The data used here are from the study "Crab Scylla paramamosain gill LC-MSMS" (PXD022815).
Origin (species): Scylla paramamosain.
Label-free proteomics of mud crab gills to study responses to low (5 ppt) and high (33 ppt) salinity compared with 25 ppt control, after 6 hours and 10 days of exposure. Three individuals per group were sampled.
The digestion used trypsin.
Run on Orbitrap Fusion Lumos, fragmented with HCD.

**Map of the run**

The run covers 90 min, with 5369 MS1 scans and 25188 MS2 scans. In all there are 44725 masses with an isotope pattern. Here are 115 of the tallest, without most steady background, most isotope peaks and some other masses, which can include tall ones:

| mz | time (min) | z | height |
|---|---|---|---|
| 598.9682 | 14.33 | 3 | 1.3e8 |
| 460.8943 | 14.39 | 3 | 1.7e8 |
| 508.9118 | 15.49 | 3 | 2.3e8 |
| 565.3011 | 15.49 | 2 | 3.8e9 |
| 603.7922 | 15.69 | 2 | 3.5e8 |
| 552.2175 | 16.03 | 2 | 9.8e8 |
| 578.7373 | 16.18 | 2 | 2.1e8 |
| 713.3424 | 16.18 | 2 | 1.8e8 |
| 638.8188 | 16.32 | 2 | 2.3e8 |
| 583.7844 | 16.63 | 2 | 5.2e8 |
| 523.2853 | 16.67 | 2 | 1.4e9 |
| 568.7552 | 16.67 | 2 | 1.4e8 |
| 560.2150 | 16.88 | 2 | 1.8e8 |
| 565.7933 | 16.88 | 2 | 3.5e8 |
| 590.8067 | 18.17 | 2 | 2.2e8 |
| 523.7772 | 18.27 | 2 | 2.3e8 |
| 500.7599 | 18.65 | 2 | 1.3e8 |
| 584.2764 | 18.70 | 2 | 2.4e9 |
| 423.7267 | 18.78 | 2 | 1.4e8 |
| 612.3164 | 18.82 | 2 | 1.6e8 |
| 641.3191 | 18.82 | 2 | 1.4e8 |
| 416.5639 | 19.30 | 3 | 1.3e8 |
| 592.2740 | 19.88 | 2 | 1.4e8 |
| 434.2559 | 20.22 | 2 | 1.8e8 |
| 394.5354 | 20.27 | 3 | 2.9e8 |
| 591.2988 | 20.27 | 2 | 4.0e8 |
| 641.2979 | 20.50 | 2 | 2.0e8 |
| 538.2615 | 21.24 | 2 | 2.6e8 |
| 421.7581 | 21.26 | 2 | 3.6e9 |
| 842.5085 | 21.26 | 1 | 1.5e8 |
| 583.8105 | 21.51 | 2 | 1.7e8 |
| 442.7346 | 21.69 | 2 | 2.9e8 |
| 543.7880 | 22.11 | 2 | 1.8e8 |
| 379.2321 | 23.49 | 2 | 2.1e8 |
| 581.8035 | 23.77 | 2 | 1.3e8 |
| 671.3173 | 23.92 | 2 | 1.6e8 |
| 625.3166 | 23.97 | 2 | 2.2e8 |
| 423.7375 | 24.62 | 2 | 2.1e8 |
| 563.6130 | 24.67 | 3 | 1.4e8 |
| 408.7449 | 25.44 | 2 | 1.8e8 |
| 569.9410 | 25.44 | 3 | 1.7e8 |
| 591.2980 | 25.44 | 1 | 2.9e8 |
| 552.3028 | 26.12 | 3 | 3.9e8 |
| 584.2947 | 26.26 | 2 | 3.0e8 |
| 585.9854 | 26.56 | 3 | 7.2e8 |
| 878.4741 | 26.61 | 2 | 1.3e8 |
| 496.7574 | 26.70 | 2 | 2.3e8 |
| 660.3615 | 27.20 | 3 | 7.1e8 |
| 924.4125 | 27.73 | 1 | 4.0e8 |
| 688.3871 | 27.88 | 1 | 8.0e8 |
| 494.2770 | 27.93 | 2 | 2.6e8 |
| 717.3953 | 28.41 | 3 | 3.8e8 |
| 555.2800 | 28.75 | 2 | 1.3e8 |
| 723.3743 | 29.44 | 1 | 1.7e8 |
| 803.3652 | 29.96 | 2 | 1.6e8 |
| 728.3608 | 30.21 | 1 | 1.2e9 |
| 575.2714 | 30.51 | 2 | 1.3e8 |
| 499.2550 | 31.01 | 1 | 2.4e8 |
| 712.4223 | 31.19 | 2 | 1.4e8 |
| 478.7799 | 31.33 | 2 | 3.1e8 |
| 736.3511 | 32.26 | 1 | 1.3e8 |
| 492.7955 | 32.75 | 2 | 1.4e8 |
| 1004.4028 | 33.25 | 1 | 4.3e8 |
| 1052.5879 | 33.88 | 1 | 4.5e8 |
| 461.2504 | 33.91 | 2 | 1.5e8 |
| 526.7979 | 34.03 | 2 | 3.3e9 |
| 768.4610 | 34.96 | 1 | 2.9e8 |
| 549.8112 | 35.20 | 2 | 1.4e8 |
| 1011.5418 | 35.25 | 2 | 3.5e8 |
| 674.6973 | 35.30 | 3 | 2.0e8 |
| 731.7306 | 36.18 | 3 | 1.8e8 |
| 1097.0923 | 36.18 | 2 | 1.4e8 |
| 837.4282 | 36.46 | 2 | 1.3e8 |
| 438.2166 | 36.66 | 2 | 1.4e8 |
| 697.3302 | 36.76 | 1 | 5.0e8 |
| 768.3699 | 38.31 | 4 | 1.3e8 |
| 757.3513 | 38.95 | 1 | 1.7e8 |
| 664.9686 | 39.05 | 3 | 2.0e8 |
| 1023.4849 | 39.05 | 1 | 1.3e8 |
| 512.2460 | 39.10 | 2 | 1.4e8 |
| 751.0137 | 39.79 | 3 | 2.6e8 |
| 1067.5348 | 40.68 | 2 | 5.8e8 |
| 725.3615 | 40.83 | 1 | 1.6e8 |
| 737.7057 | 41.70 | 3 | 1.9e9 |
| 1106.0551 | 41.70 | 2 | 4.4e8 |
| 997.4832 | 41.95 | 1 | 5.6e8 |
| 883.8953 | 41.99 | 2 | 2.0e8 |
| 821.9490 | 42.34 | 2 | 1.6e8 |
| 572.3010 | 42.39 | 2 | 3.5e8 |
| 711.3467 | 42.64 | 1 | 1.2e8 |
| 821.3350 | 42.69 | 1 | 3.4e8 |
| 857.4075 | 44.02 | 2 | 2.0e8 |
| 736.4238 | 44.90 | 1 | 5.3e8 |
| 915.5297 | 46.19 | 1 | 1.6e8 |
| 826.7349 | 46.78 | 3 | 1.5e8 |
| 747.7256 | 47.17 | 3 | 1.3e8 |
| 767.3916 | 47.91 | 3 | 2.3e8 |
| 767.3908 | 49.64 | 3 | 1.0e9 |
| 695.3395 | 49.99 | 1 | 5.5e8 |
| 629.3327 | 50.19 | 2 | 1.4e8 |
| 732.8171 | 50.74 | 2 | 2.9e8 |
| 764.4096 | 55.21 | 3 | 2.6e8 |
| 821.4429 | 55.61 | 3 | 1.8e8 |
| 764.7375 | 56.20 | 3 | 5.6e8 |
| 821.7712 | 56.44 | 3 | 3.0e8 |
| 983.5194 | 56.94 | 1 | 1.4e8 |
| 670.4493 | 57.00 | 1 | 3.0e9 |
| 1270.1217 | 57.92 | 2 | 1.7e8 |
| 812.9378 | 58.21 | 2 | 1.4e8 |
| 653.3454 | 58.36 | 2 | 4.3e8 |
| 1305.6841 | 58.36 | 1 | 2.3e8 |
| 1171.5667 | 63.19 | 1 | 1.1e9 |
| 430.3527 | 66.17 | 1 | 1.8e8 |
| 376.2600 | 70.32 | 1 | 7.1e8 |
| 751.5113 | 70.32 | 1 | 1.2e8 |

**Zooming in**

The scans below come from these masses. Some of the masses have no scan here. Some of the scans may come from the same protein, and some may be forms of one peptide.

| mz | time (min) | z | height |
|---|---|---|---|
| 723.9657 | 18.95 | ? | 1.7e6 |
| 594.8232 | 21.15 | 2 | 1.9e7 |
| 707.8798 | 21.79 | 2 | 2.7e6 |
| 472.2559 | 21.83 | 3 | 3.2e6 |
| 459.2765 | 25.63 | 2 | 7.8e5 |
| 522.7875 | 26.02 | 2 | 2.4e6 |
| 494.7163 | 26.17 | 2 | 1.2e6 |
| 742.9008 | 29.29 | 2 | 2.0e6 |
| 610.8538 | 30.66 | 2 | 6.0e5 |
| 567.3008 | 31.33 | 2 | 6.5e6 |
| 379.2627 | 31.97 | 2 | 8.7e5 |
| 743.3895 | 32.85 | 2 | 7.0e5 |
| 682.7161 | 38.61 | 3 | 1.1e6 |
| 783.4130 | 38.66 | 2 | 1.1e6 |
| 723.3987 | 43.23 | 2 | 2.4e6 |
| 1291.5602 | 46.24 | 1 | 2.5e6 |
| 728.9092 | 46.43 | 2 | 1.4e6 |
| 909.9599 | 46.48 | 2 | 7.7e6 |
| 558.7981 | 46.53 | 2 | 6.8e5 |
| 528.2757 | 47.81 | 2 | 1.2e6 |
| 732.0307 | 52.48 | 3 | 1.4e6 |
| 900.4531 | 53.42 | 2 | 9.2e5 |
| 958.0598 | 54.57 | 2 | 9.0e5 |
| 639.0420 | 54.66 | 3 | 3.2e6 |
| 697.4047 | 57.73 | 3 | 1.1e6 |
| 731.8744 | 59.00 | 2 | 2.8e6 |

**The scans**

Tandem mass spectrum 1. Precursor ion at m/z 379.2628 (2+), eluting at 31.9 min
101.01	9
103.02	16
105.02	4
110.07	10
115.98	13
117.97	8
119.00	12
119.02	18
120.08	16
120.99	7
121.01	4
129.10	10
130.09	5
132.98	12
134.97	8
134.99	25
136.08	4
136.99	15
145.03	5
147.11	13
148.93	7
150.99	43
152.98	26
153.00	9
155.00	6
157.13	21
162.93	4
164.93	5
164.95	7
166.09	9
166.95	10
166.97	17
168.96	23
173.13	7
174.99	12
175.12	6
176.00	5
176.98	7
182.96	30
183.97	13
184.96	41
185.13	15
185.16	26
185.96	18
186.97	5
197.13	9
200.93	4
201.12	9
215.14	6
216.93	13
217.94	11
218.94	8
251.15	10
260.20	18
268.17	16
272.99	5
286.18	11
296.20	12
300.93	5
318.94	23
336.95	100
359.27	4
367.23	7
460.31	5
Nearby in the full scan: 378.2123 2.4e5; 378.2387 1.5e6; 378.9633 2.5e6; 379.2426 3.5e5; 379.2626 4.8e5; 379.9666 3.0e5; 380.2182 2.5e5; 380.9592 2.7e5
Sequences that fit: {"LALTVLK": "75%"}
Protein: Proteasome subunit alpha type-5 (O3P69_007034, A0AAW0V592), if the peptide is right
Ion assignments:
| m/z | ion |
|---|---|
| 129.10 | y1-H2O |
| 130.09 | y1-NH3 |
| 147.11 | y1 |
| 157.13 | a2 |
| 185.13 | b2 |
| 260.20 | y2 |
| 359.27 | y3 |
| 460.31 | y4 |

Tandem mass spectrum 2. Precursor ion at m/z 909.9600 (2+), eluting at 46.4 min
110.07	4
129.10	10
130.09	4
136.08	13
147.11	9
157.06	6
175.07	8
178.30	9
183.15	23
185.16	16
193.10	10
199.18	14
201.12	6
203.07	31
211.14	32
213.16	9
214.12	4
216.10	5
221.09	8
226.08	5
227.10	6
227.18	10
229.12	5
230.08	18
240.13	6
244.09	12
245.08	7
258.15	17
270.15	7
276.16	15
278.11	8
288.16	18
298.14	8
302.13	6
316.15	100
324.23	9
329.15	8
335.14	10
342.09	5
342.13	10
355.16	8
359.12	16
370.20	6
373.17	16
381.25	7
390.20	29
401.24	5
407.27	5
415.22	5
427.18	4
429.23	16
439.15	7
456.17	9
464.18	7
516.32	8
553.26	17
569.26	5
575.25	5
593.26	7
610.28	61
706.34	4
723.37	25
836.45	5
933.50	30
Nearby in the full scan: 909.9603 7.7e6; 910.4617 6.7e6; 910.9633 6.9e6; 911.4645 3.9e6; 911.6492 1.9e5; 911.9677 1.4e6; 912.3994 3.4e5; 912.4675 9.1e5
Sequences that fit: {"SDILVNDEPLIGYNEK": "99%"}
Protein: Clotting protein (A0A3G1VUM8)
Ion assignments:
| m/z | ion |
|---|---|
| 129.10 | y1-H2O |
| 130.09 | y1-NH3 |
| 136.08 | immonium Y |
| 147.11 | y1 |
| 175.07 | a2 |
| 183.15 | int PL-CO |
| 185.16 | int LV-CO |
| 193.10 | int GY-CO |
| 199.18 | int IL-CO |
| 201.12 | int DI-CO |
| 203.07 | b2 |
| 211.14 | int PL |
| 213.16 | int LV |
| 214.12 | int VN |
| 216.10 | int NE-CO |
| 221.09 | int GY |
| 226.08 | int NE-H2O |
| 227.10 | int EP |
| 227.18 | int IL |
| 229.12 | int DI |
| 230.08 | int ND |
| 244.09 | int NE |
| 245.08 | int DE |
| 258.15 | y2-H2O |
| 276.16 | y2 |
| 278.11 | int YN |
| 288.16 | a3 |
| 298.14 | b3-H2O |
| 316.15 | b3 |
| 324.23 | int PLI |
| 329.15 | int VND |
| 335.14 | int GYN |
| 342.13 | int DEP |
| 359.12 | int NDE |
| 373.17 | y3-NH3 |
| 381.25 | int PLIG |
| 390.20 | y3 |
| 401.24 | a4 |
| 429.23 | b4 |
| 456.17 | int NDEP |
| 464.18 | int GYNE |
| 553.26 | y4 |
| 593.26 | y5-NH3 |
| 610.28 | y5 |
| 706.34 | y6-NH3 |
| 723.37 | y6 |
| 836.45 | y7 |
| 933.50 | y8 |

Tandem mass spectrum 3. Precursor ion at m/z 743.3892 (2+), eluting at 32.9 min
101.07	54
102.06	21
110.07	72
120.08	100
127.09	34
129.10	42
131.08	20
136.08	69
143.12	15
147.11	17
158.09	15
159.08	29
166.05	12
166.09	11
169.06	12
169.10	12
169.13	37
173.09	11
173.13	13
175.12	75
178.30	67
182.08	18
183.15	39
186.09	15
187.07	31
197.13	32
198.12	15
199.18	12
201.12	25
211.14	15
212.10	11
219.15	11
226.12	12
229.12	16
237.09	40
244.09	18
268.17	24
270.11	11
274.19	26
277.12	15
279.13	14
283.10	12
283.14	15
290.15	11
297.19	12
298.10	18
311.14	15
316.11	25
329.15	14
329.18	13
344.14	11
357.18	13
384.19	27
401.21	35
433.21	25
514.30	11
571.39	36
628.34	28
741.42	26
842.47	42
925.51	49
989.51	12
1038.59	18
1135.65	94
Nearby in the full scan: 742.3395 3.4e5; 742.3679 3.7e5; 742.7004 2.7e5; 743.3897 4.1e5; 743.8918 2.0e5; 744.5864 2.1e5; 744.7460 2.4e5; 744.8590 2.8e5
Sequences that fit: {"SAQPIM(+15.99)TINLPER": "99%"}
Protein: mRNA export factor (O3P69_004055, A0AAW0UIK4)
Ion assignments:
| m/z | ion |
|---|---|
| 101.07 | immonium Q |
| 102.06 | immonium E |
| 131.08 | a2 |
| 158.09 | y1-NH3 |
| 159.08 | b2 |
| 175.12 | y1 |
| 270.11 | b3-NH3 |
| 384.19 | b4 |
| 401.21 | y3 |
| 514.30 | y4 |
| 628.34 | y5 |
| 741.42 | y6 |
| 842.47 | y7 |
| 925.51 | y8-CH4SO |
| 989.51 | y8 |
| 1038.59 | y9-CH4SO |
| 1135.65 | y10-CH4SO |

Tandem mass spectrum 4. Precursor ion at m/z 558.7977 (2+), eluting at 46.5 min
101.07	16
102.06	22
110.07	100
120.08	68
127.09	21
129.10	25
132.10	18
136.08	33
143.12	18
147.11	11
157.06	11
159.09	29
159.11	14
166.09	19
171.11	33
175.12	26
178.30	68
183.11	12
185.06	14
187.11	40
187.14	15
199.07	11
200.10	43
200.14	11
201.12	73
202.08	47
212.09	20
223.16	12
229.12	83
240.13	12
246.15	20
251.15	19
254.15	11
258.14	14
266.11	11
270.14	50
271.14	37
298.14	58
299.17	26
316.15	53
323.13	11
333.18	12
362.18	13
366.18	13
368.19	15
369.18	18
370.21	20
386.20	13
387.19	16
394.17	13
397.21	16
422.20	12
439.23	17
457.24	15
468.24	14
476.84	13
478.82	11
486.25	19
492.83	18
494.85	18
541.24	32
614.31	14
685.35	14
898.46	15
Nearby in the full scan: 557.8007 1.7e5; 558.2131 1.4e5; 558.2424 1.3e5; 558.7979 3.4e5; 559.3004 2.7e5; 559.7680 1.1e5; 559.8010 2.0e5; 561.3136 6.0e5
Sequences that fit: {"VESVAQAVSNL": "99%"}
Protein: Proteasome subunit alpha type-5 (O3P69_007034, A0AAW0V592)
Ion assignments:
| m/z | ion |
|---|---|
| 101.07 | immonium Q |
| 102.06 | immonium E |
| 132.10 | y1 |
| 201.12 | a2 |
| 229.12 | b2 |
| 240.13 | int SVA-H2O |
| 246.15 | y2 |
| 258.14 | int SVA |
| 271.14 | int AQA |
| 298.14 | b3-H2O |
| 299.17 | int VAQ |
| 316.15 | b3 |
| 333.18 | y3 |
| 370.21 | int VAQA |
| 386.20 | int SVAQ |
| 387.19 | int ESVA |
| 397.21 | b4-H2O |
| 468.24 | b5-H2O |
| 486.25 | b5 |
| 614.31 | b6 |
| 685.35 | b7 |

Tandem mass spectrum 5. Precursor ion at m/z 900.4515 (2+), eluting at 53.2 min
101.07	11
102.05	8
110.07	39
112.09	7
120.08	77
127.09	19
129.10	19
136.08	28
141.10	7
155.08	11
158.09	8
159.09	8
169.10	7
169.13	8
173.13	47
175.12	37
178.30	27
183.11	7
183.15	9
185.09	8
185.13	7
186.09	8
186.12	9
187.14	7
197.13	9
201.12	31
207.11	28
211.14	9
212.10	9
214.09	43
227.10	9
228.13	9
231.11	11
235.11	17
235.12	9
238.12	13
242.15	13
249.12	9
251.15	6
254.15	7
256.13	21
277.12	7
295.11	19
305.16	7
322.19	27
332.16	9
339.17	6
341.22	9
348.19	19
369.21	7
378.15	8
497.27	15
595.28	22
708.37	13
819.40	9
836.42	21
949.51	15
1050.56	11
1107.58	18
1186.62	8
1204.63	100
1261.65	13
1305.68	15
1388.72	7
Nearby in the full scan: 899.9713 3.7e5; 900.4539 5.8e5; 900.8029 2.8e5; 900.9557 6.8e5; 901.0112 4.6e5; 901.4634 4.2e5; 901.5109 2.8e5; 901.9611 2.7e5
Sequences that fit: {"SIFM(+15.99)TPGTIQIGSEFR": "99%"}
Protein: Uncharacterized protein (D2DT08)
Ion assignments:
| m/z | ion |
|---|---|
| 101.07 | immonium Q |
| 102.05 | immonium E |
| 112.09 | immonium R-NH3 |
| 120.08 | immonium F |
| 127.09 | int PG-CO |
| 155.08 | int PG |
| 158.09 | y1-NH3 |
| 173.13 | a2 |
| 175.12 | y1 |
| 183.11 | b2-H2O |
| 201.12 | b2 |
| 238.12 | int TPG-H2O |
| 242.15 | int IQ |
| 249.12 | int EF-CO |
| 256.13 | int TPG |
| 277.12 | int EF |
| 295.11 | int FM(+15.99) |
| 305.16 | y2-NH3 |
| 322.19 | y2 |
| 348.19 | b3 |
| 369.21 | int PGTI |
| 497.27 | int PGTIQ |
| 595.28 | y5 |
| 708.37 | y6 |
| 819.40 | y7-NH3 |
| 836.42 | y7 |
| 949.51 | y8 |
| 1050.56 | y9 |
| 1107.58 | y10 |
| 1186.62 | y11-H2O |
| 1204.63 | y11 |
| 1305.68 | y12 |
| 1388.72 | y13-CH4SO |

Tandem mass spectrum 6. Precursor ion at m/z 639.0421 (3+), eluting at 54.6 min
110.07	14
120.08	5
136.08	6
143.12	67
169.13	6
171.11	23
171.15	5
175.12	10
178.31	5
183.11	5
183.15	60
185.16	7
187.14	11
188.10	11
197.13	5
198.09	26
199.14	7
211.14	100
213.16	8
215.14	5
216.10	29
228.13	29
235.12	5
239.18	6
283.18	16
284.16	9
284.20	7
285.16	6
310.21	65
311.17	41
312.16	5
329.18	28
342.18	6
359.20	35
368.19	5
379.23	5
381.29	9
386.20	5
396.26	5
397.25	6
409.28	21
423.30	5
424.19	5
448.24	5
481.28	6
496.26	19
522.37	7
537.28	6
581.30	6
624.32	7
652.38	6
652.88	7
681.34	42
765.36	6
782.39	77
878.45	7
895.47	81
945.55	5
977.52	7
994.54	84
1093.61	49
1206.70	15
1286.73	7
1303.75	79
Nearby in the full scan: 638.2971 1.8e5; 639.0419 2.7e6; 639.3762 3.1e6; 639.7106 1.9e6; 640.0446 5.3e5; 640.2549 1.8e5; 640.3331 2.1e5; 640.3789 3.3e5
Sequences that fit: {"GIINTIPLVVLTGQHPSR": "99%"}
Protein: Clotting protein (A0A3G1VUM8)
Ion assignments:
| m/z | ion |
|---|---|
| 110.07 | immonium H |
| 143.12 | a2 |
| 171.11 | b2 |
| 171.15 | int VV-CO |
| 175.12 | y1 |
| 183.15 | int IP-CO |
| 185.16 | int LV-CO |
| 187.14 | int TI-CO |
| 188.10 | int NT-CO |
| 197.13 | int TI-H2O |
| 198.09 | int NT-H2O |
| 199.14 | int VV |
| 211.14 | int IP |
| 213.16 | int LV |
| 215.14 | int TI |
| 216.10 | int NT |
| 228.13 | int IN |
| 235.12 | int HP |
| 284.20 | b3 |
| 310.21 | int PLV |
| 311.17 | int INT-H2O |
| 329.18 | int INT |
| 342.18 | y3-NH3 |
| 359.20 | y3 |
| 409.28 | int PLVV |
| 423.30 | int IPLV |
| 424.19 | int TGQH |
| 448.24 | y8^2 |
| 481.28 | b5-H2O |
| 496.26 | y4 |
| 522.37 | int PLVVL |
| 624.32 | y5 |
| 652.38 | y12^2 |
| 652.88 | y12^2 iso1 |
| 681.34 | y6 |
| 765.36 | y7-NH3 |
| 782.39 | y7 |
| 878.45 | y8-NH3 |
| 895.47 | y8 |
| 977.52 | y9-NH3 |
| 994.54 | y9 |
| 1093.61 | y10 |
| 1206.70 | y11 |
| 1286.73 | y12-NH3 |
| 1303.75 | y12 |

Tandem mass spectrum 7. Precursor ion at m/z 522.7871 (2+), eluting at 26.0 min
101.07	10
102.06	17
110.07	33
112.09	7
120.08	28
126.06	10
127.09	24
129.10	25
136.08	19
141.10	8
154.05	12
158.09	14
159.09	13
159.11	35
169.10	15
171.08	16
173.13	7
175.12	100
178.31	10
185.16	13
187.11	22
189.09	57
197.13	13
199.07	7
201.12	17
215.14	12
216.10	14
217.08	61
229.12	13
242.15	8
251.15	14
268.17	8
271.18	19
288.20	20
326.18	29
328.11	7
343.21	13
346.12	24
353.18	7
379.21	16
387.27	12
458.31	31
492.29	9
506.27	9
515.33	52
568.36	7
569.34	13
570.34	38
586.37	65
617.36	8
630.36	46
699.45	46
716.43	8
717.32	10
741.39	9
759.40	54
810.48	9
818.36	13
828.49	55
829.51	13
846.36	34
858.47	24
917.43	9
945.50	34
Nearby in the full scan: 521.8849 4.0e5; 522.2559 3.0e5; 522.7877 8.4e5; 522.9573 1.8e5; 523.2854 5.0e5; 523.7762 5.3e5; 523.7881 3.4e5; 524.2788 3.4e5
Sequences that fit: {"SEEIQAVLR": "99%"}
Protein: Large ribosomal subunit protein uL4 C-terminal domain-containing protein (O3P69_004370, A0AAW0UD84)
Ion assignments:
| m/z | ion |
|---|---|
| 101.07 | immonium Q |
| 102.06 | immonium E |
| 112.09 | immonium R-NH3 |
| 158.09 | y1-NH3 |
| 175.12 | y1 |
| 189.09 | a2 |
| 199.07 | b2-H2O |
| 217.08 | b2 |
| 271.18 | y2-NH3 |
| 288.20 | y2 |
| 328.11 | b3-H2O |
| 346.12 | b3 |
| 387.27 | y3 |
| 458.31 | y4 |
| 569.34 | y5-NH3 |
| 586.37 | y5 |
| 699.45 | y6 |
| 810.48 | y7-H2O |
| 828.49 | y7 |

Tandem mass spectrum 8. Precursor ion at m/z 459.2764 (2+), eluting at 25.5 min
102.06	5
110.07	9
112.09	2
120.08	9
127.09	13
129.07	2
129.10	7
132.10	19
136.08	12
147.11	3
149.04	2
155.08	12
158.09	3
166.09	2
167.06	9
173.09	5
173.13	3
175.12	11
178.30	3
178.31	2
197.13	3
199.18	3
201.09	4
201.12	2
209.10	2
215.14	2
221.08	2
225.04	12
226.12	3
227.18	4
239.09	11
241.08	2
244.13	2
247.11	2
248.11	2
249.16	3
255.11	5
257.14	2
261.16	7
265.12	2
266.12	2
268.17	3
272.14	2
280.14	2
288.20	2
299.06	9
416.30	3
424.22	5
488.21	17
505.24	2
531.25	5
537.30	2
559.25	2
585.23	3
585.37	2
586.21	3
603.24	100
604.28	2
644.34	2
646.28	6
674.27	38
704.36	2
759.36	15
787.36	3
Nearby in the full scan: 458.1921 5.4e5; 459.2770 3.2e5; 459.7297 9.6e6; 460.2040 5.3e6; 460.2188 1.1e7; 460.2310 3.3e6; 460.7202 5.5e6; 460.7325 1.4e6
Sequences that fit: {"GPLIIYNK": "90%"}
Protein: Large ribosomal subunit protein uL4 C-terminal domain-containing protein (O3P69_004370, A0AAW0UD84)
Ion assignments:
| m/z | ion |
|---|---|
| 127.09 | a2 |
| 129.10 | y1-H2O |
| 136.08 | immonium Y |
| 147.11 | y1 |
| 155.08 | b2 |
| 244.13 | y2-NH3 |
| 261.16 | y2 |
| 268.17 | b3 |
| 424.22 | y3 |
| 537.30 | y4 |

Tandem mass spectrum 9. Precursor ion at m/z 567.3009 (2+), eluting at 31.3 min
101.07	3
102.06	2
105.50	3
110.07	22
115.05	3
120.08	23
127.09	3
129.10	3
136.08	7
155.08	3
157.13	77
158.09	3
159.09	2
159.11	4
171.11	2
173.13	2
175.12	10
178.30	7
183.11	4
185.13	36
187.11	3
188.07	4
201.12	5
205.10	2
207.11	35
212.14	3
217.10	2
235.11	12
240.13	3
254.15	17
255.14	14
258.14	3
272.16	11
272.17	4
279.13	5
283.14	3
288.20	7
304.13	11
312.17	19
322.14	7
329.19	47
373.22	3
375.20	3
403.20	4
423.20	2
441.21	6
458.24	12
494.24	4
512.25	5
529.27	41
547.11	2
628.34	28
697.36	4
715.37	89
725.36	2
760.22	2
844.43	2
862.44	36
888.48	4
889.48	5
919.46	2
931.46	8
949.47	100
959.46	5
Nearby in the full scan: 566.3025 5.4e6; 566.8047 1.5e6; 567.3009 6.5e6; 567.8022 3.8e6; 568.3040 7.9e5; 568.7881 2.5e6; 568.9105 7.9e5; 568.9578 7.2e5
Sequences that fit: {"ALSFSVAEGPR": "99%"}
Protein: Clotting protein (A0A3G1VUM8)
Ion assignments:
| m/z | ion |
|---|---|
| 102.06 | immonium E |
| 120.08 | immonium F |
| 127.09 | int GP-CO |
| 155.08 | int GP |
| 157.13 | a2 |
| 158.09 | y1-NH3 |
| 159.11 | int SV-CO |
| 171.11 | int VA |
| 173.13 | int LS-CO |
| 175.12 | y1 |
| 183.11 | int LS-H2O |
| 185.13 | b2 |
| 187.11 | int SV |
| 201.12 | int LS |
| 207.11 | int SF-CO |
| 217.10 | int SF-H2O |
| 235.11 | int SF |
| 240.13 | int SVA-H2O |
| 254.15 | b3-H2O |
| 255.14 | y2-NH3 |
| 258.14 | int SVA |
| 272.16 | b3 |
| 272.17 | y2 |
| 304.13 | int SFS-H2O |
| 312.17 | y3-NH3 |
| 322.14 | int SFS |
| 329.19 | y3 |
| 441.21 | y4-NH3 |
| 458.24 | y4 |
| 512.25 | y5-NH3 |
| 529.27 | y5 |
| 628.34 | y6 |
| 697.36 | y7-H2O |
| 715.37 | y7 |
| 931.46 | y9-H2O |
| 949.47 | y9 |

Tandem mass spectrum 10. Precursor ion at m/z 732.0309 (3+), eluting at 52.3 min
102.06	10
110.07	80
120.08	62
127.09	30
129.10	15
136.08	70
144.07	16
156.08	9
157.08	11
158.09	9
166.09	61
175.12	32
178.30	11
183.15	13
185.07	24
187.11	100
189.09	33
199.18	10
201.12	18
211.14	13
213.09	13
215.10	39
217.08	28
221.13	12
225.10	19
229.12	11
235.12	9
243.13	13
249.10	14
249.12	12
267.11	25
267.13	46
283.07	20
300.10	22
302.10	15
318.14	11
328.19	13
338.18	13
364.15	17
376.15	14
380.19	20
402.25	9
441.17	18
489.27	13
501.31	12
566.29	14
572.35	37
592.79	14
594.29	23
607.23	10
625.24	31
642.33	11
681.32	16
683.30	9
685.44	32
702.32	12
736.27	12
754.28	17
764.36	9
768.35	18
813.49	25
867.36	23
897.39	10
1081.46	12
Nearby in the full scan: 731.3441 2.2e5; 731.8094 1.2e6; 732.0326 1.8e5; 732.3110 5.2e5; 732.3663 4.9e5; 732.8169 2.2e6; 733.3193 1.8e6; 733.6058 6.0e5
Sequences that fit: {"LDM(+15.99)VSNEAYNDLQIAVQVR": "90%"}
Protein: Clotting protein (A0A3G1VUM8)
Ion assignments:
| m/z | ion |
|---|---|
| 102.06 | immonium E |
| 136.08 | immonium Y |
| 158.09 | y1-NH3 |
| 175.12 | y1 |
| 201.12 | a2 |
| 229.12 | b2 |
| 376.15 | b3 |
| 402.25 | y3 |
| 501.31 | y4 |
| 572.35 | y5 |
| 685.44 | y6 |
| 813.49 | y7 |

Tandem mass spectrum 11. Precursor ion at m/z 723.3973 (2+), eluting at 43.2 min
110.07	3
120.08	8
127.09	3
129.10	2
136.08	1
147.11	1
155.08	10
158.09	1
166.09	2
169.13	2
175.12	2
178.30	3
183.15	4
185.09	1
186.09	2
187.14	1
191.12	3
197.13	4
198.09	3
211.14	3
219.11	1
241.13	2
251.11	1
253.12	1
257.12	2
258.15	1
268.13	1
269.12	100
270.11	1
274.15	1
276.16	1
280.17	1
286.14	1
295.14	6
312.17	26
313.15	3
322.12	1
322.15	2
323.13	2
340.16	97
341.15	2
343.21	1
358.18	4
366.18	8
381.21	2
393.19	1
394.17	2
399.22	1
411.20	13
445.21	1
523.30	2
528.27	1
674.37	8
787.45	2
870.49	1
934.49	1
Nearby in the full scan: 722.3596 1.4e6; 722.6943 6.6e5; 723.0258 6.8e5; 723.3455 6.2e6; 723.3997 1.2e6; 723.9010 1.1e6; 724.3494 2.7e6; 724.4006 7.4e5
Sequences that fit: {"ITSPLM(+15.99)IPSTIEK": "90%"}
Protein: Proteasome subunit alpha type-5 (O3P69_007034, A0AAW0V592)
Ion assignments:
| m/z | ion |
|---|---|
| 129.10 | y1-H2O |
| 147.11 | y1 |
| 187.14 | a2 |
| 197.13 | b2-H2O |
| 258.15 | y2-H2O |
| 276.16 | y2 |
| 381.21 | b4-H2O |
| 399.22 | b4 |
| 674.37 | y6 |
| 787.45 | y7 |
| 870.49 | y8-CH4SO |
| 934.49 | y8 |

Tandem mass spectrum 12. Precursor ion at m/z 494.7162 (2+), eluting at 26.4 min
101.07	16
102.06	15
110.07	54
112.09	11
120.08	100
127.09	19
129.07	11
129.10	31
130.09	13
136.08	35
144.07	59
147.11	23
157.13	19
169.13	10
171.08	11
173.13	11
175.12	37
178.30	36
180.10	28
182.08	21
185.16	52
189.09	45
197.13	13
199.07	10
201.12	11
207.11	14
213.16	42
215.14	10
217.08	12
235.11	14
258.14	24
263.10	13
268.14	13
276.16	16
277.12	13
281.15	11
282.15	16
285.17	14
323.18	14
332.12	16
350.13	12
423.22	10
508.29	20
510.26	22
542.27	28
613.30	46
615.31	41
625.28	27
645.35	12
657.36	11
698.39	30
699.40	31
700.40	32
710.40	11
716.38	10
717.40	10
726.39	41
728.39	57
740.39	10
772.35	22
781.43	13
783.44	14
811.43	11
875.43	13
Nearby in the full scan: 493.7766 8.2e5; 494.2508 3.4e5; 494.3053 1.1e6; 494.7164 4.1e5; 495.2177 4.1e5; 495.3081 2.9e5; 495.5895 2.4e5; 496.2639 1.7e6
Sequences that fit: {"DTFDSFEK": "99%"}
Protein: Clotting protein (A0A3G1VUM8)
Ion assignments:
| m/z | ion |
|---|---|
| 102.06 | immonium E |
| 120.08 | immonium F |
| 129.10 | y1-H2O |
| 130.09 | y1-NH3 |
| 147.11 | y1 |
| 189.09 | a2 |
| 199.07 | b2-H2O |
| 217.08 | b2 |
| 258.14 | y2-H2O |
| 276.16 | y2 |
| 332.12 | int FDS-H2O |
| 350.13 | int FDS |
| 423.22 | y3 |
| 510.26 | y4 |
| 625.28 | y5 |
| 772.35 | y6 |

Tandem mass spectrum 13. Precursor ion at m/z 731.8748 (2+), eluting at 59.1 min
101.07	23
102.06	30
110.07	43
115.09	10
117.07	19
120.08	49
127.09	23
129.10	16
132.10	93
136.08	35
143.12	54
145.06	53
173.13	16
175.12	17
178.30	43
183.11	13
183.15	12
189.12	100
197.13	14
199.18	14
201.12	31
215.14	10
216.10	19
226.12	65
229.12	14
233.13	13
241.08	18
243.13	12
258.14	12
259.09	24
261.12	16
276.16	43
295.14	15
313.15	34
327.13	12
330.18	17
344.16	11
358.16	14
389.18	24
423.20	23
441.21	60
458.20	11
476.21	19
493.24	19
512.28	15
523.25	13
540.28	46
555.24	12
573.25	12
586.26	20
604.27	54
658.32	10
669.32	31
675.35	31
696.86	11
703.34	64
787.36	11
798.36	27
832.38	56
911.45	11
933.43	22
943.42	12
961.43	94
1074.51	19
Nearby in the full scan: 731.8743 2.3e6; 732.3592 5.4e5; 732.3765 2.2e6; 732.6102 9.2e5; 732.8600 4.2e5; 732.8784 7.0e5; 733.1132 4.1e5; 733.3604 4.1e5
Sequences that fit: {"YPQSQVEEIISGL": "99%"}
Protein: Proteasome subunit alpha type-5 (O3P69_007034, A0AAW0V592)
Ion assignments:
| m/z | ion |
|---|---|
| 101.07 | immonium Q |
| 102.06 | immonium E |
| 132.10 | y1 |
| 136.08 | immonium Y |
| 189.12 | y2 |
| 233.13 | a2 |
| 258.14 | y3-H2O |
| 261.12 | b2 |
| 276.16 | y3 |
| 295.14 | int PQS-H2O |
| 313.15 | int PQS |
| 344.16 | int QSQ |
| 358.16 | int VEE |
| 389.18 | b3 |
| 441.21 | int PQSQ |
| 458.20 | b4-H2O |
| 476.21 | b4 |
| 540.28 | int PQSQV |
| 586.26 | b5-H2O |
| 604.27 | b5 |
| 669.32 | int PQSQVE |
| 675.35 | a6 |
| 703.34 | b6 |
| 832.38 | b7 |
| 933.43 | a8 |
| 943.42 | b8-H2O |
| 961.43 | b8 |
| 1074.51 | b9 |

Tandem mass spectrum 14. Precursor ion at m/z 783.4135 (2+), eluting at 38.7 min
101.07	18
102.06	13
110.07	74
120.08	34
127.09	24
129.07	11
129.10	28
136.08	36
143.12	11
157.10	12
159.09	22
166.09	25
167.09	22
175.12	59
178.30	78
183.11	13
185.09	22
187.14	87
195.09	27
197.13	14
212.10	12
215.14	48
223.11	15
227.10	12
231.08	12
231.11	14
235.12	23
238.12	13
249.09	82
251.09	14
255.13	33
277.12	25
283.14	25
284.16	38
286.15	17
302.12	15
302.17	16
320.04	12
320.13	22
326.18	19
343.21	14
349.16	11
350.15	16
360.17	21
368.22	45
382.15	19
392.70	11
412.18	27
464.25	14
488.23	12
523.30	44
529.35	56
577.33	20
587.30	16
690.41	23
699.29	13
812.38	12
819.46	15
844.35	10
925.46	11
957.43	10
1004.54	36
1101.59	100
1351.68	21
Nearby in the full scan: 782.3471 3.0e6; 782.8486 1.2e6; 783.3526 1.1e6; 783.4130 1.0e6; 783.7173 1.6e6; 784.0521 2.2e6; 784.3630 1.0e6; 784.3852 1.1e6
Sequences that fit: {"TLSYPGQEILTTSR": "99%"}
Protein: Uncharacterized protein (D2DT08)
Ion assignments:
| m/z | ion |
|---|---|
| 101.07 | immonium Q |
| 102.06 | immonium E |
| 136.08 | immonium Y |
| 175.12 | y1 |
| 187.14 | a2 |
| 197.13 | b2-H2O |
| 215.14 | b2 |
| 283.14 | int PGQ |
| 284.16 | b3-H2O |
| 302.17 | b3 |
| 412.18 | int PGQE |
| 464.25 | y4 |
| 577.33 | y5 |
| 690.41 | y6 |
| 819.46 | y7 |
| 1004.54 | y9 |
| 1101.59 | y10 |
| 1351.68 | y12 |

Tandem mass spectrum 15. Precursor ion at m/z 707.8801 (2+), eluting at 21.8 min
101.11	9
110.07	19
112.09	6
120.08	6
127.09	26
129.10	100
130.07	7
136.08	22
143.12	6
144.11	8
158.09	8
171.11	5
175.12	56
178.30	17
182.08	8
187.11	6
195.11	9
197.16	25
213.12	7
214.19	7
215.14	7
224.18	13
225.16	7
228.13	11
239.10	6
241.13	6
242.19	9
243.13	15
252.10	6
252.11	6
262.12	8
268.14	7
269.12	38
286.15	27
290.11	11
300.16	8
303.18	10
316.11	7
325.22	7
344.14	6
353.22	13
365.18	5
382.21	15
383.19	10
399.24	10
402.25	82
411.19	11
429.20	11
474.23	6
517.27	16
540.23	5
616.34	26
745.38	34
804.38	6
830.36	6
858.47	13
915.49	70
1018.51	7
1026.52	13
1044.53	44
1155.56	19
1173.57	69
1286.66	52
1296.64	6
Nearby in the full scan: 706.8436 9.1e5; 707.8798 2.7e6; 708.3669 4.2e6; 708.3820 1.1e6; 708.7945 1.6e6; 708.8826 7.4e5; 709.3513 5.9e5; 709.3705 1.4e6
Sequences that fit: {"KLEEGIEVDVQR": "99%"}
Protein: Clotting protein (A0A3G1VUM8)
Ion assignments:
| m/z | ion |
|---|---|
| 101.11 | a1 |
| 112.09 | immonium R-NH3 |
| 143.12 | int GI-CO |
| 158.09 | y1-NH3 |
| 171.11 | int GI |
| 175.12 | y1 |
| 214.19 | a2 |
| 215.14 | int LE-CO |
| 224.18 | b2-H2O |
| 225.16 | b2-NH3 |
| 228.13 | int VQ |
| 242.19 | b2 |
| 243.13 | int LE |
| 286.15 | y2-NH3 |
| 300.16 | int EGI |
| 303.18 | y2 |
| 316.11 | int EEG |
| 344.14 | int EVD |
| 353.22 | b3-H2O |
| 402.25 | y3 |
| 429.20 | int LEEG |
| 517.27 | y4 |
| 616.34 | y5 |
| 745.38 | y6 |
| 858.47 | y7 |
| 915.49 | y8 |
| 1026.52 | y9-H2O |
| 1044.53 | y9 |
| 1155.56 | y10-H2O |
| 1173.57 | y10 |
| 1286.66 | y11 |

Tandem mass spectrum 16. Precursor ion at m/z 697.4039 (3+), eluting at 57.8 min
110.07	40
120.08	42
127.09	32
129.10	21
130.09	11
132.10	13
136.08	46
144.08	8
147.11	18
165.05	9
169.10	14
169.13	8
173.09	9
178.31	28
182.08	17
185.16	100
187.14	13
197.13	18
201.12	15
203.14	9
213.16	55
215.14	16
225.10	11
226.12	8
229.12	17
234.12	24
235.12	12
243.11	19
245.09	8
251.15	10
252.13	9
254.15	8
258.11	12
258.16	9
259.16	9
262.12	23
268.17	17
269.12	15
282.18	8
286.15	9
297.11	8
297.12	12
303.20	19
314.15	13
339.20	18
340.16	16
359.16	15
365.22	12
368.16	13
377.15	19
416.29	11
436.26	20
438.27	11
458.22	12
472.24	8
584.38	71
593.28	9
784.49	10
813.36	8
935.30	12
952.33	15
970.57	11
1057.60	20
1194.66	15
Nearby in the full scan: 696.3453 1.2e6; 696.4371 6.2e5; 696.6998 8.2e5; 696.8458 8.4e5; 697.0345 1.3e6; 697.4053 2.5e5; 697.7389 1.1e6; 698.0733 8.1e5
Sequences that fit: {"IVITAADVIHSWTVPALGVK": "90%"}
Protein: Cytochrome c oxidase subunit 2 (COX2, C1KGZ2)
Ion assignments:
| m/z | ion |
|---|---|
| 110.07 | immonium H |
| 129.10 | y1-H2O |
| 130.09 | y1-NH3 |
| 147.11 | y1 |
| 185.16 | a2 |
| 213.16 | b2 |
| 258.11 | int AAD |
| 268.17 | int VPA |
| 282.18 | int PAL |
| 303.20 | y3 |
| 339.20 | int PALG |
| 359.16 | int TAAD |
| 416.29 | y4 |
| 438.27 | int PALGV |
| 584.38 | y6 |
| 784.49 | y8 |
| 970.57 | y9 |
| 1057.60 | y10 |
| 1194.66 | y11 |

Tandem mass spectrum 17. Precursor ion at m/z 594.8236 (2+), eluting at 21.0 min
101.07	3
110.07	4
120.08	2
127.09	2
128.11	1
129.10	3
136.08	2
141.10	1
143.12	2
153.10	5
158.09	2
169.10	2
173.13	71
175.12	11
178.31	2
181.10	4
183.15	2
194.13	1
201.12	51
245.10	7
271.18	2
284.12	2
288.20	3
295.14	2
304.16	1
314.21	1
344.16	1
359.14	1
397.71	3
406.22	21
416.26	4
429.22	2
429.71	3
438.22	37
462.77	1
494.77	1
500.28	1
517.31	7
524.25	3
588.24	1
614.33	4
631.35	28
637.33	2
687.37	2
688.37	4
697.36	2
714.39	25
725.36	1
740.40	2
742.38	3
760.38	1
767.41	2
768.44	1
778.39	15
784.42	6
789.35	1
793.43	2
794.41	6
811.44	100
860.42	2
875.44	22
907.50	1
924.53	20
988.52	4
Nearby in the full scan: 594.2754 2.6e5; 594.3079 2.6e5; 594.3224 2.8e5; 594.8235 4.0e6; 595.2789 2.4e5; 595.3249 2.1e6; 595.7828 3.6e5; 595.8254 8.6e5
Sequences that fit: {"TVLPM(+15.99)NTQIR": "99%"}
Protein: Cytochrome c oxidase subunit 2 (COX2, C1KGZ2)
Ion assignments:
| m/z | ion |
|---|---|
| 101.07 | immonium Q |
| 158.09 | y1-NH3 |
| 173.13 | a2 |
| 175.12 | y1 |
| 201.12 | b2 |
| 245.10 | int PM(+15.99) |
| 271.18 | y2-NH3 |
| 288.20 | y2 |
| 314.21 | b3 |
| 344.16 | int NTQ |
| 359.14 | int PM(+15.99)N |
| 406.22 | y7-CH4SO^2 |
| 416.26 | y3 |
| 429.22 | y7-H2O^2 |
| 429.71 | y7-NH3^2 |
| 438.22 | y7^2 |
| 462.77 | y8-CH4SO^2 |
| 494.77 | y8^2 |
| 500.28 | y4-NH3 |
| 517.31 | y4 |
| 588.24 | int PM(+15.99)NTQ |
| 614.33 | y5-NH3 |
| 631.35 | y5 |
| 714.39 | y6-CH4SO |
| 760.38 | y6-H2O |
| 778.39 | y6 |
| 811.44 | y7-CH4SO |
| 875.44 | y7 |
| 924.53 | y8-CH4SO |
| 988.52 | y8 |

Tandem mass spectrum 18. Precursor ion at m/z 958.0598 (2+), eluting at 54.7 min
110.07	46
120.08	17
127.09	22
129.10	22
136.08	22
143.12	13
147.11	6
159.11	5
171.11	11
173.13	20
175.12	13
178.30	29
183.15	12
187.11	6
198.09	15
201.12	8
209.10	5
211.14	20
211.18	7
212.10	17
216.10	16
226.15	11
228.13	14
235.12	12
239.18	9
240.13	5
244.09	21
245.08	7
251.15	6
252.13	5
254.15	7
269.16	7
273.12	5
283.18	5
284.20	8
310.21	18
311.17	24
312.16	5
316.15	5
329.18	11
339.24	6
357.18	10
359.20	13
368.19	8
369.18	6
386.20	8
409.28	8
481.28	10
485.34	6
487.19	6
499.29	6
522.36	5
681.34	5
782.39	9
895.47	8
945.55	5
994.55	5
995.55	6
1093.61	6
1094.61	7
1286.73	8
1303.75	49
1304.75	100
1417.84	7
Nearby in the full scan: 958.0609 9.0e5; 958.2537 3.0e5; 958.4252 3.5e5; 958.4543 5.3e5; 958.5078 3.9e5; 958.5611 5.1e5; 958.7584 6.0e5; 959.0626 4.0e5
Same neutral mass as scan 6, at another charge and at about the same time. Shared peaks include scan 6's y1, y3, y6, y7, y8, y9, y10 and y12.
Sequences that fit: {"GIINTIPLVVLTGQHPSR": "99%"}
Protein: Clotting protein (A0A3G1VUM8)
Ion assignments:
| m/z | ion |
|---|---|
| 110.07 | immonium H |
| 143.12 | a2 |
| 171.11 | b2 |
| 175.12 | y1 |
| 284.20 | b3 |
| 310.21 | int PLV |
| 311.17 | int INT-H2O |
| 329.18 | int INT |
| 359.20 | y3 |
| 409.28 | int PLVV |
| 481.28 | b5-H2O |
| 499.29 | b5 |
| 522.36 | int PLVVL |
| 681.34 | y6 |
| 782.39 | y7 |
| 895.47 | y8 |
| 994.55 | y9 |
| 995.55 | y9 iso1 |
| 1093.61 | y10 |
| 1094.61 | y10 iso1 |
| 1286.73 | y12-NH3 |
| 1303.75 | y12 |

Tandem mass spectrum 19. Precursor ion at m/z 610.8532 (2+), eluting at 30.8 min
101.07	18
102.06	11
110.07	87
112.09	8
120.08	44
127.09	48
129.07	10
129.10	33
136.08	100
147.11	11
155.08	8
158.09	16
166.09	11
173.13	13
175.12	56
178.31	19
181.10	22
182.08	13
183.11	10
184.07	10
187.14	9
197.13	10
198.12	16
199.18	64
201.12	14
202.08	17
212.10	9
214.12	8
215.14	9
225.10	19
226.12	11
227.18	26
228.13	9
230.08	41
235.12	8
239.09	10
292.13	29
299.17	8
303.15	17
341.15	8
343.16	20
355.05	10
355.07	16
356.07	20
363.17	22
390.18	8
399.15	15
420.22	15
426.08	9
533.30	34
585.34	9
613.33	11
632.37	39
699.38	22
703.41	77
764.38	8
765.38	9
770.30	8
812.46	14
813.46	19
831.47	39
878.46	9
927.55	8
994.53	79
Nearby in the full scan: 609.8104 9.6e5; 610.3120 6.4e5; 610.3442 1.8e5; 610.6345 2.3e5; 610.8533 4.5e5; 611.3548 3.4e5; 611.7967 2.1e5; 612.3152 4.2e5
Sequences that fit: {"IIYQAVITSGR": "99%"}
Protein: Clotting protein (A0A3G1VUM8)
Ion assignments:
| m/z | ion |
|---|---|
| 101.07 | immonium Q |
| 112.09 | immonium R-NH3 |
| 136.08 | immonium Y |
| 158.09 | y1-NH3 |
| 175.12 | y1 |
| 199.18 | a2 |
| 227.18 | b2 |
| 299.17 | int QAV |
| 363.17 | int YQA |
| 420.22 | y4 |
| 533.30 | y5 |
| 632.37 | y6 |
| 703.41 | y7 |
| 813.46 | y8-H2O |
| 831.47 | y8 |
| 994.53 | y9 |

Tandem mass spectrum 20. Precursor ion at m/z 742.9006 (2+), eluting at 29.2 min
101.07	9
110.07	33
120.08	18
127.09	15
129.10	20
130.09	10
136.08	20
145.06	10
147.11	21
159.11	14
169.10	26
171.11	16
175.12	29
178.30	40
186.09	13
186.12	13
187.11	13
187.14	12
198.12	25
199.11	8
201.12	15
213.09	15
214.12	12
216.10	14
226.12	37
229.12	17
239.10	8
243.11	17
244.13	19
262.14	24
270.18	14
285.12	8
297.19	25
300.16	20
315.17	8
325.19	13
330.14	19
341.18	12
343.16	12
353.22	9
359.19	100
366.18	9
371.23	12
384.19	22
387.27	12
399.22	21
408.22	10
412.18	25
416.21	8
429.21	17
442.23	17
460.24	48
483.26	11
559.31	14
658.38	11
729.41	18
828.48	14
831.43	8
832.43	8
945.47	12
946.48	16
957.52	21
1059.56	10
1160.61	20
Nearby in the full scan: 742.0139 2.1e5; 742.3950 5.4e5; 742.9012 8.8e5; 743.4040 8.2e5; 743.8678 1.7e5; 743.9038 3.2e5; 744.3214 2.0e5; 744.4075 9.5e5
Sequences that fit: {"VSGANVEVAVVTPDK": "99%"}
Protein: Proteasome subunit alpha type-5 (O3P69_007034, A0AAW0V592)
Ion assignments:
| m/z | ion |
|---|---|
| 129.10 | y1-H2O |
| 130.09 | y1-NH3 |
| 145.06 | int SG |
| 147.11 | y1 |
| 159.11 | a2 |
| 169.10 | b2-H2O |
| 171.11 | int VA |
| 186.09 | int AN |
| 186.12 | int NV-CO |
| 187.11 | b2 |
| 199.11 | int TP |
| 201.12 | int VT |
| 213.09 | int PD |
| 214.12 | int NV |
| 216.10 | int SGA |
| 226.12 | b3-H2O |
| 229.12 | int VE |
| 243.11 | int GAN |
| 244.13 | b3 |
| 262.14 | y2 |
| 270.18 | int VAV |
| 300.16 | int EVA |
| 315.17 | b4 |
| 330.14 | int SGAN |
| 341.18 | y3-H2O |
| 343.16 | int NVE |
| 359.19 | y3 |
| 371.23 | int AVVT |
| 399.22 | int VEVA |
| 412.18 | b5-NH3 |
| 429.21 | b5 |
| 442.23 | y4-H2O |
| 460.24 | y4 |
| 559.31 | y5 |
| 658.38 | y6 |
| 729.41 | y7 |
| 828.48 | y8 |
| 957.52 | y9 |

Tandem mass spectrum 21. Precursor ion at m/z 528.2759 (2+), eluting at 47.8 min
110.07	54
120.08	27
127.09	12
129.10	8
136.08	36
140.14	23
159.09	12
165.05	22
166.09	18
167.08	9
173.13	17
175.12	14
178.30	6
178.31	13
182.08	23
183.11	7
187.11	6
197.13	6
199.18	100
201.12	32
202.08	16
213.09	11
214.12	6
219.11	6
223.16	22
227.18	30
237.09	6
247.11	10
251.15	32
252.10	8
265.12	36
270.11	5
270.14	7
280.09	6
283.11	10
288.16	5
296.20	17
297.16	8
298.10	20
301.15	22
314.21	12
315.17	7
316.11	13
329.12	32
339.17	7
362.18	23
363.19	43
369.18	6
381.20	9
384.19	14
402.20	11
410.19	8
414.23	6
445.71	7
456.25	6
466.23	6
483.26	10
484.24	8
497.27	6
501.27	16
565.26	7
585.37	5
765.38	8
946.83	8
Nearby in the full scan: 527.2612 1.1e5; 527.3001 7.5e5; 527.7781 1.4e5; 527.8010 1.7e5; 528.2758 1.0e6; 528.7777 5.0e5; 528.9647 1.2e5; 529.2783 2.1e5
Sequences that fit: {"IISLSNVM(+15.99)Y": "55%"}
Protein: Clotting protein (A0A3G1VUM8), if the peptide is right
Ion assignments:
| m/z | ion |
|---|---|
| 136.08 | immonium Y |
| 182.08 | y1 |
| 199.18 | a2 |
| 227.18 | b2 |
| 265.12 | y2-CH4SO |
| 270.14 | int SLS-H2O |
| 288.16 | int SLS |
| 296.20 | b3-H2O |
| 297.16 | int LSN-H2O |
| 301.15 | int SNV |
| 314.21 | b3 |
| 315.17 | int LSN |
| 329.12 | y2 |
| 402.20 | int SLSN |
| 414.23 | int LSNV |
| 565.26 | y5-CH4SO |
| 765.38 | y7-CH4SO |

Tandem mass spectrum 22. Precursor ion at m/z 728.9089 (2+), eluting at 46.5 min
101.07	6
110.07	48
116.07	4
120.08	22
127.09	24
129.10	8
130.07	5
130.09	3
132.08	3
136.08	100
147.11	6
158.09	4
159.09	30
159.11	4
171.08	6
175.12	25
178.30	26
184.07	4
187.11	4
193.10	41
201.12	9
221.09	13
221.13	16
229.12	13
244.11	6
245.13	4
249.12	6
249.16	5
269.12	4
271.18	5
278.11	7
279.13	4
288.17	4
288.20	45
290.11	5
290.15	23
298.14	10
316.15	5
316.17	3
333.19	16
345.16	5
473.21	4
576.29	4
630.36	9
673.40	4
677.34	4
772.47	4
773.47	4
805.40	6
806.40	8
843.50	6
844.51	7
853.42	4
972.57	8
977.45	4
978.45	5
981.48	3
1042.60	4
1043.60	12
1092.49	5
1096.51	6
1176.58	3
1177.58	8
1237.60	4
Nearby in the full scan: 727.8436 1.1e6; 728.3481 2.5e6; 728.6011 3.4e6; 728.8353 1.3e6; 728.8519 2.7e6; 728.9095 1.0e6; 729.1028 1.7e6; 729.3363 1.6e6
Against scan 4, this peptide measures about 340.22 Da heavier. Shared peaks include that scan's b2 and b3. Shifted by that mass: that scan's y3 to 673.40 (y6 here).
Sequences that fit: {"VESVAQAVSNLAIR": "99%"}
Protein: Proteasome subunit alpha type-5 (O3P69_007034, A0AAW0V592)
Ion assignments:
| m/z | ion |
|---|---|
| 101.07 | immonium Q |
| 158.09 | y1-NH3 |
| 175.12 | y1 |
| 201.12 | a2 |
| 229.12 | b2 |
| 271.18 | y2-NH3 |
| 288.20 | y2 |
| 298.14 | b3-H2O |
| 316.15 | b3 |
| 673.40 | y6 |
| 772.47 | y7 |
| 843.50 | y8 |
| 1042.60 | y10 |

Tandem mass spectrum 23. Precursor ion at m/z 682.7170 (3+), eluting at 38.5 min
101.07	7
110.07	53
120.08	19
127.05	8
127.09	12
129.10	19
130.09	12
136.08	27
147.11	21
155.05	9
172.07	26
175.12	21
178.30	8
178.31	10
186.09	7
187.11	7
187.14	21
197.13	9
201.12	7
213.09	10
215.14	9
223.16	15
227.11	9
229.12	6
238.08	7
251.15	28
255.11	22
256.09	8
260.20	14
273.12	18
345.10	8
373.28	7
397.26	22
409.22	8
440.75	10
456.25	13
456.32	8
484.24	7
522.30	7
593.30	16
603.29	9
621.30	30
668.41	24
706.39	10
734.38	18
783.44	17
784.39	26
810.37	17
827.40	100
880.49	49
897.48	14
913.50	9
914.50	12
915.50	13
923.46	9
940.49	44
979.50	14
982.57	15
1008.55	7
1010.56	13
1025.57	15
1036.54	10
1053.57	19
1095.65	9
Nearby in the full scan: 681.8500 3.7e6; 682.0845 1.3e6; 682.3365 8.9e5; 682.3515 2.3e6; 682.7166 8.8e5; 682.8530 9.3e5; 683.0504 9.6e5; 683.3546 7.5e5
Sequences that fit: {"RPK(+43.01)EGTDLLLPDTGLHLK": "85%"}
Protein: Clotting protein (A0A3G1VUM8)
Ion assignments:
| m/z | ion |
|---|---|
| 110.07 | immonium H |
| 129.10 | y1-H2O |
| 130.09 | y1-NH3 |
| 147.11 | y1 |
| 201.12 | int DL-CO |
| 213.09 | int PD |
| 223.16 | int LH-CO |
| 229.12 | int DL |
| 251.15 | int LH |
| 260.20 | y2 |
| 397.26 | y3 |
| 409.22 | int TGLH |
| 440.75 | y8^2 |
| 484.24 | int PDTGL |
| 621.30 | int PDTGLH |
| 668.41 | y6 |
| 783.44 | y7 |
| 810.37 | b7-NH3 |
| 827.40 | b7 |
| 880.49 | y8 |
| 923.46 | b8-NH3 |
| 940.49 | b8 |
| 1025.57 | a9 |
| 1036.54 | b9-NH3 |
| 1053.57 | b9 |

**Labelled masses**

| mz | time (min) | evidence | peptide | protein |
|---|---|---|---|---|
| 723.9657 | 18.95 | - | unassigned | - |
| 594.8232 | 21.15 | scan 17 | TVLPM(+15.99)NTQIR | COX2 |
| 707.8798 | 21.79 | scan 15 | KLEEGIEVDVQR | Clotting protein (A0A3G1VUM8) |
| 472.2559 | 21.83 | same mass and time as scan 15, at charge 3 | KLEEGIEVDVQR | Clotting protein (A0A3G1VUM8) |
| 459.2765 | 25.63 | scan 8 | GPLIIYNK | Large ribosomal subunit protein uL4 C-terminal domain-containing protein (A0AAW0UD84) |
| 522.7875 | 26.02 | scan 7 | SEEIQAVLR | Large ribosomal subunit protein uL4 C-terminal domain-containing protein (A0AAW0UD84) |
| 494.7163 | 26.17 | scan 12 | DTFDSFEK | Clotting protein (A0A3G1VUM8) |
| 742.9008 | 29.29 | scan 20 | VSGANVEVAVVTPDK | Proteasome subunit alpha type-5 (A0AAW0V592) |
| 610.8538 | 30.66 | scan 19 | IIYQAVITSGR | Clotting protein (A0A3G1VUM8) |
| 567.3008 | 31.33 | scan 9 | ALSFSVAEGPR | Clotting protein (A0A3G1VUM8) |
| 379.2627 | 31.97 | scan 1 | LALTVLK (uncertain) | Proteasome subunit alpha type-5 (A0AAW0V592), if the peptide is right |
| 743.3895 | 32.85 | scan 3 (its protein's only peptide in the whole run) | SAQPIM(+15.99)TINLPER | mRNA export factor (A0AAW0UIK4) (rests on one peptide) |
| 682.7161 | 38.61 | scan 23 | RPK(+43.01)EGTDLLLPDTGLHLK | Clotting protein (A0A3G1VUM8) |
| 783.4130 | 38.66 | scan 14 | TLSYPGQEILTTSR | Uncharacterized protein (D2DT08) |
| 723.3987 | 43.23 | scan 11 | ITSPLM(+15.99)IPSTIEK | Proteasome subunit alpha type-5 (A0AAW0V592) |
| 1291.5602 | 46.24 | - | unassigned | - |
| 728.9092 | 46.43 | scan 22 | VESVAQAVSNLAIR | Proteasome subunit alpha type-5 (A0AAW0V592) |
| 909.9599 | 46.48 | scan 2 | SDILVNDEPLIGYNEK | Clotting protein (A0A3G1VUM8) |
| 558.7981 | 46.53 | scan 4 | VESVAQAVSNL | Proteasome subunit alpha type-5 (A0AAW0V592) |
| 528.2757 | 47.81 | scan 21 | IISLSNVM(+15.99)Y (uncertain) | Clotting protein (A0A3G1VUM8), if the peptide is right |
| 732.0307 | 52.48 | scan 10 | LDM(+15.99)VSNEAYNDLQIAVQVR | Clotting protein (A0A3G1VUM8) |
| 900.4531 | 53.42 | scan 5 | SIFM(+15.99)TPGTIQIGSEFR | Uncharacterized protein (D2DT08) |
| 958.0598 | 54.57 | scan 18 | GIINTIPLVVLTGQHPSR | Clotting protein (A0A3G1VUM8) |
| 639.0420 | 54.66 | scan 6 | GIINTIPLVVLTGQHPSR | Clotting protein (A0A3G1VUM8) |
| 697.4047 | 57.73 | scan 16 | IVITAADVIHSWTVPALGVK | COX2 |
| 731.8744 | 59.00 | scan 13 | YPQSQVEEIISGL | Proteasome subunit alpha type-5 (A0AAW0V592) |

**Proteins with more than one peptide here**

- Scans 2, 6, 9, 10, 12, 15, 18, 19 and 23: 8 peptides of Clotting protein (A0A3G1VUM8). These scans cover residues 133-150, 184-195, 339-349, 427-437, 982-999, 1353-1360, 1396-1414 and 1437-1452 of its 1537 residues. Scan 21 may belong here too.
- Scans 4, 11, 13, 20 and 22: 5 peptides of Proteasome subunit alpha type-5 (O3P69_007034, A0AAW0V592). These scans cover residues 774-786, 829-842, 930-944 and 949-961 of its 961 residues. Scan 1 may belong here too.
- Scans 5 and 14: 2 peptides of Uncharacterized protein (D2DT08). These scans cover residues 15-28 and 51-66 of its 121 residues.
- Scans 7 and 8: 2 peptides of Large ribosomal subunit protein uL4 C-terminal domain-containing protein (O3P69_004370, A0AAW0UD84). These scans cover residues 163-170 and 252-260 of its 319 residues.
- Scans 16 and 17: 2 peptides of Cytochrome c oxidase subunit 2 (COX2, C1KGZ2). These scans cover residues 142-171 of its 228 residues.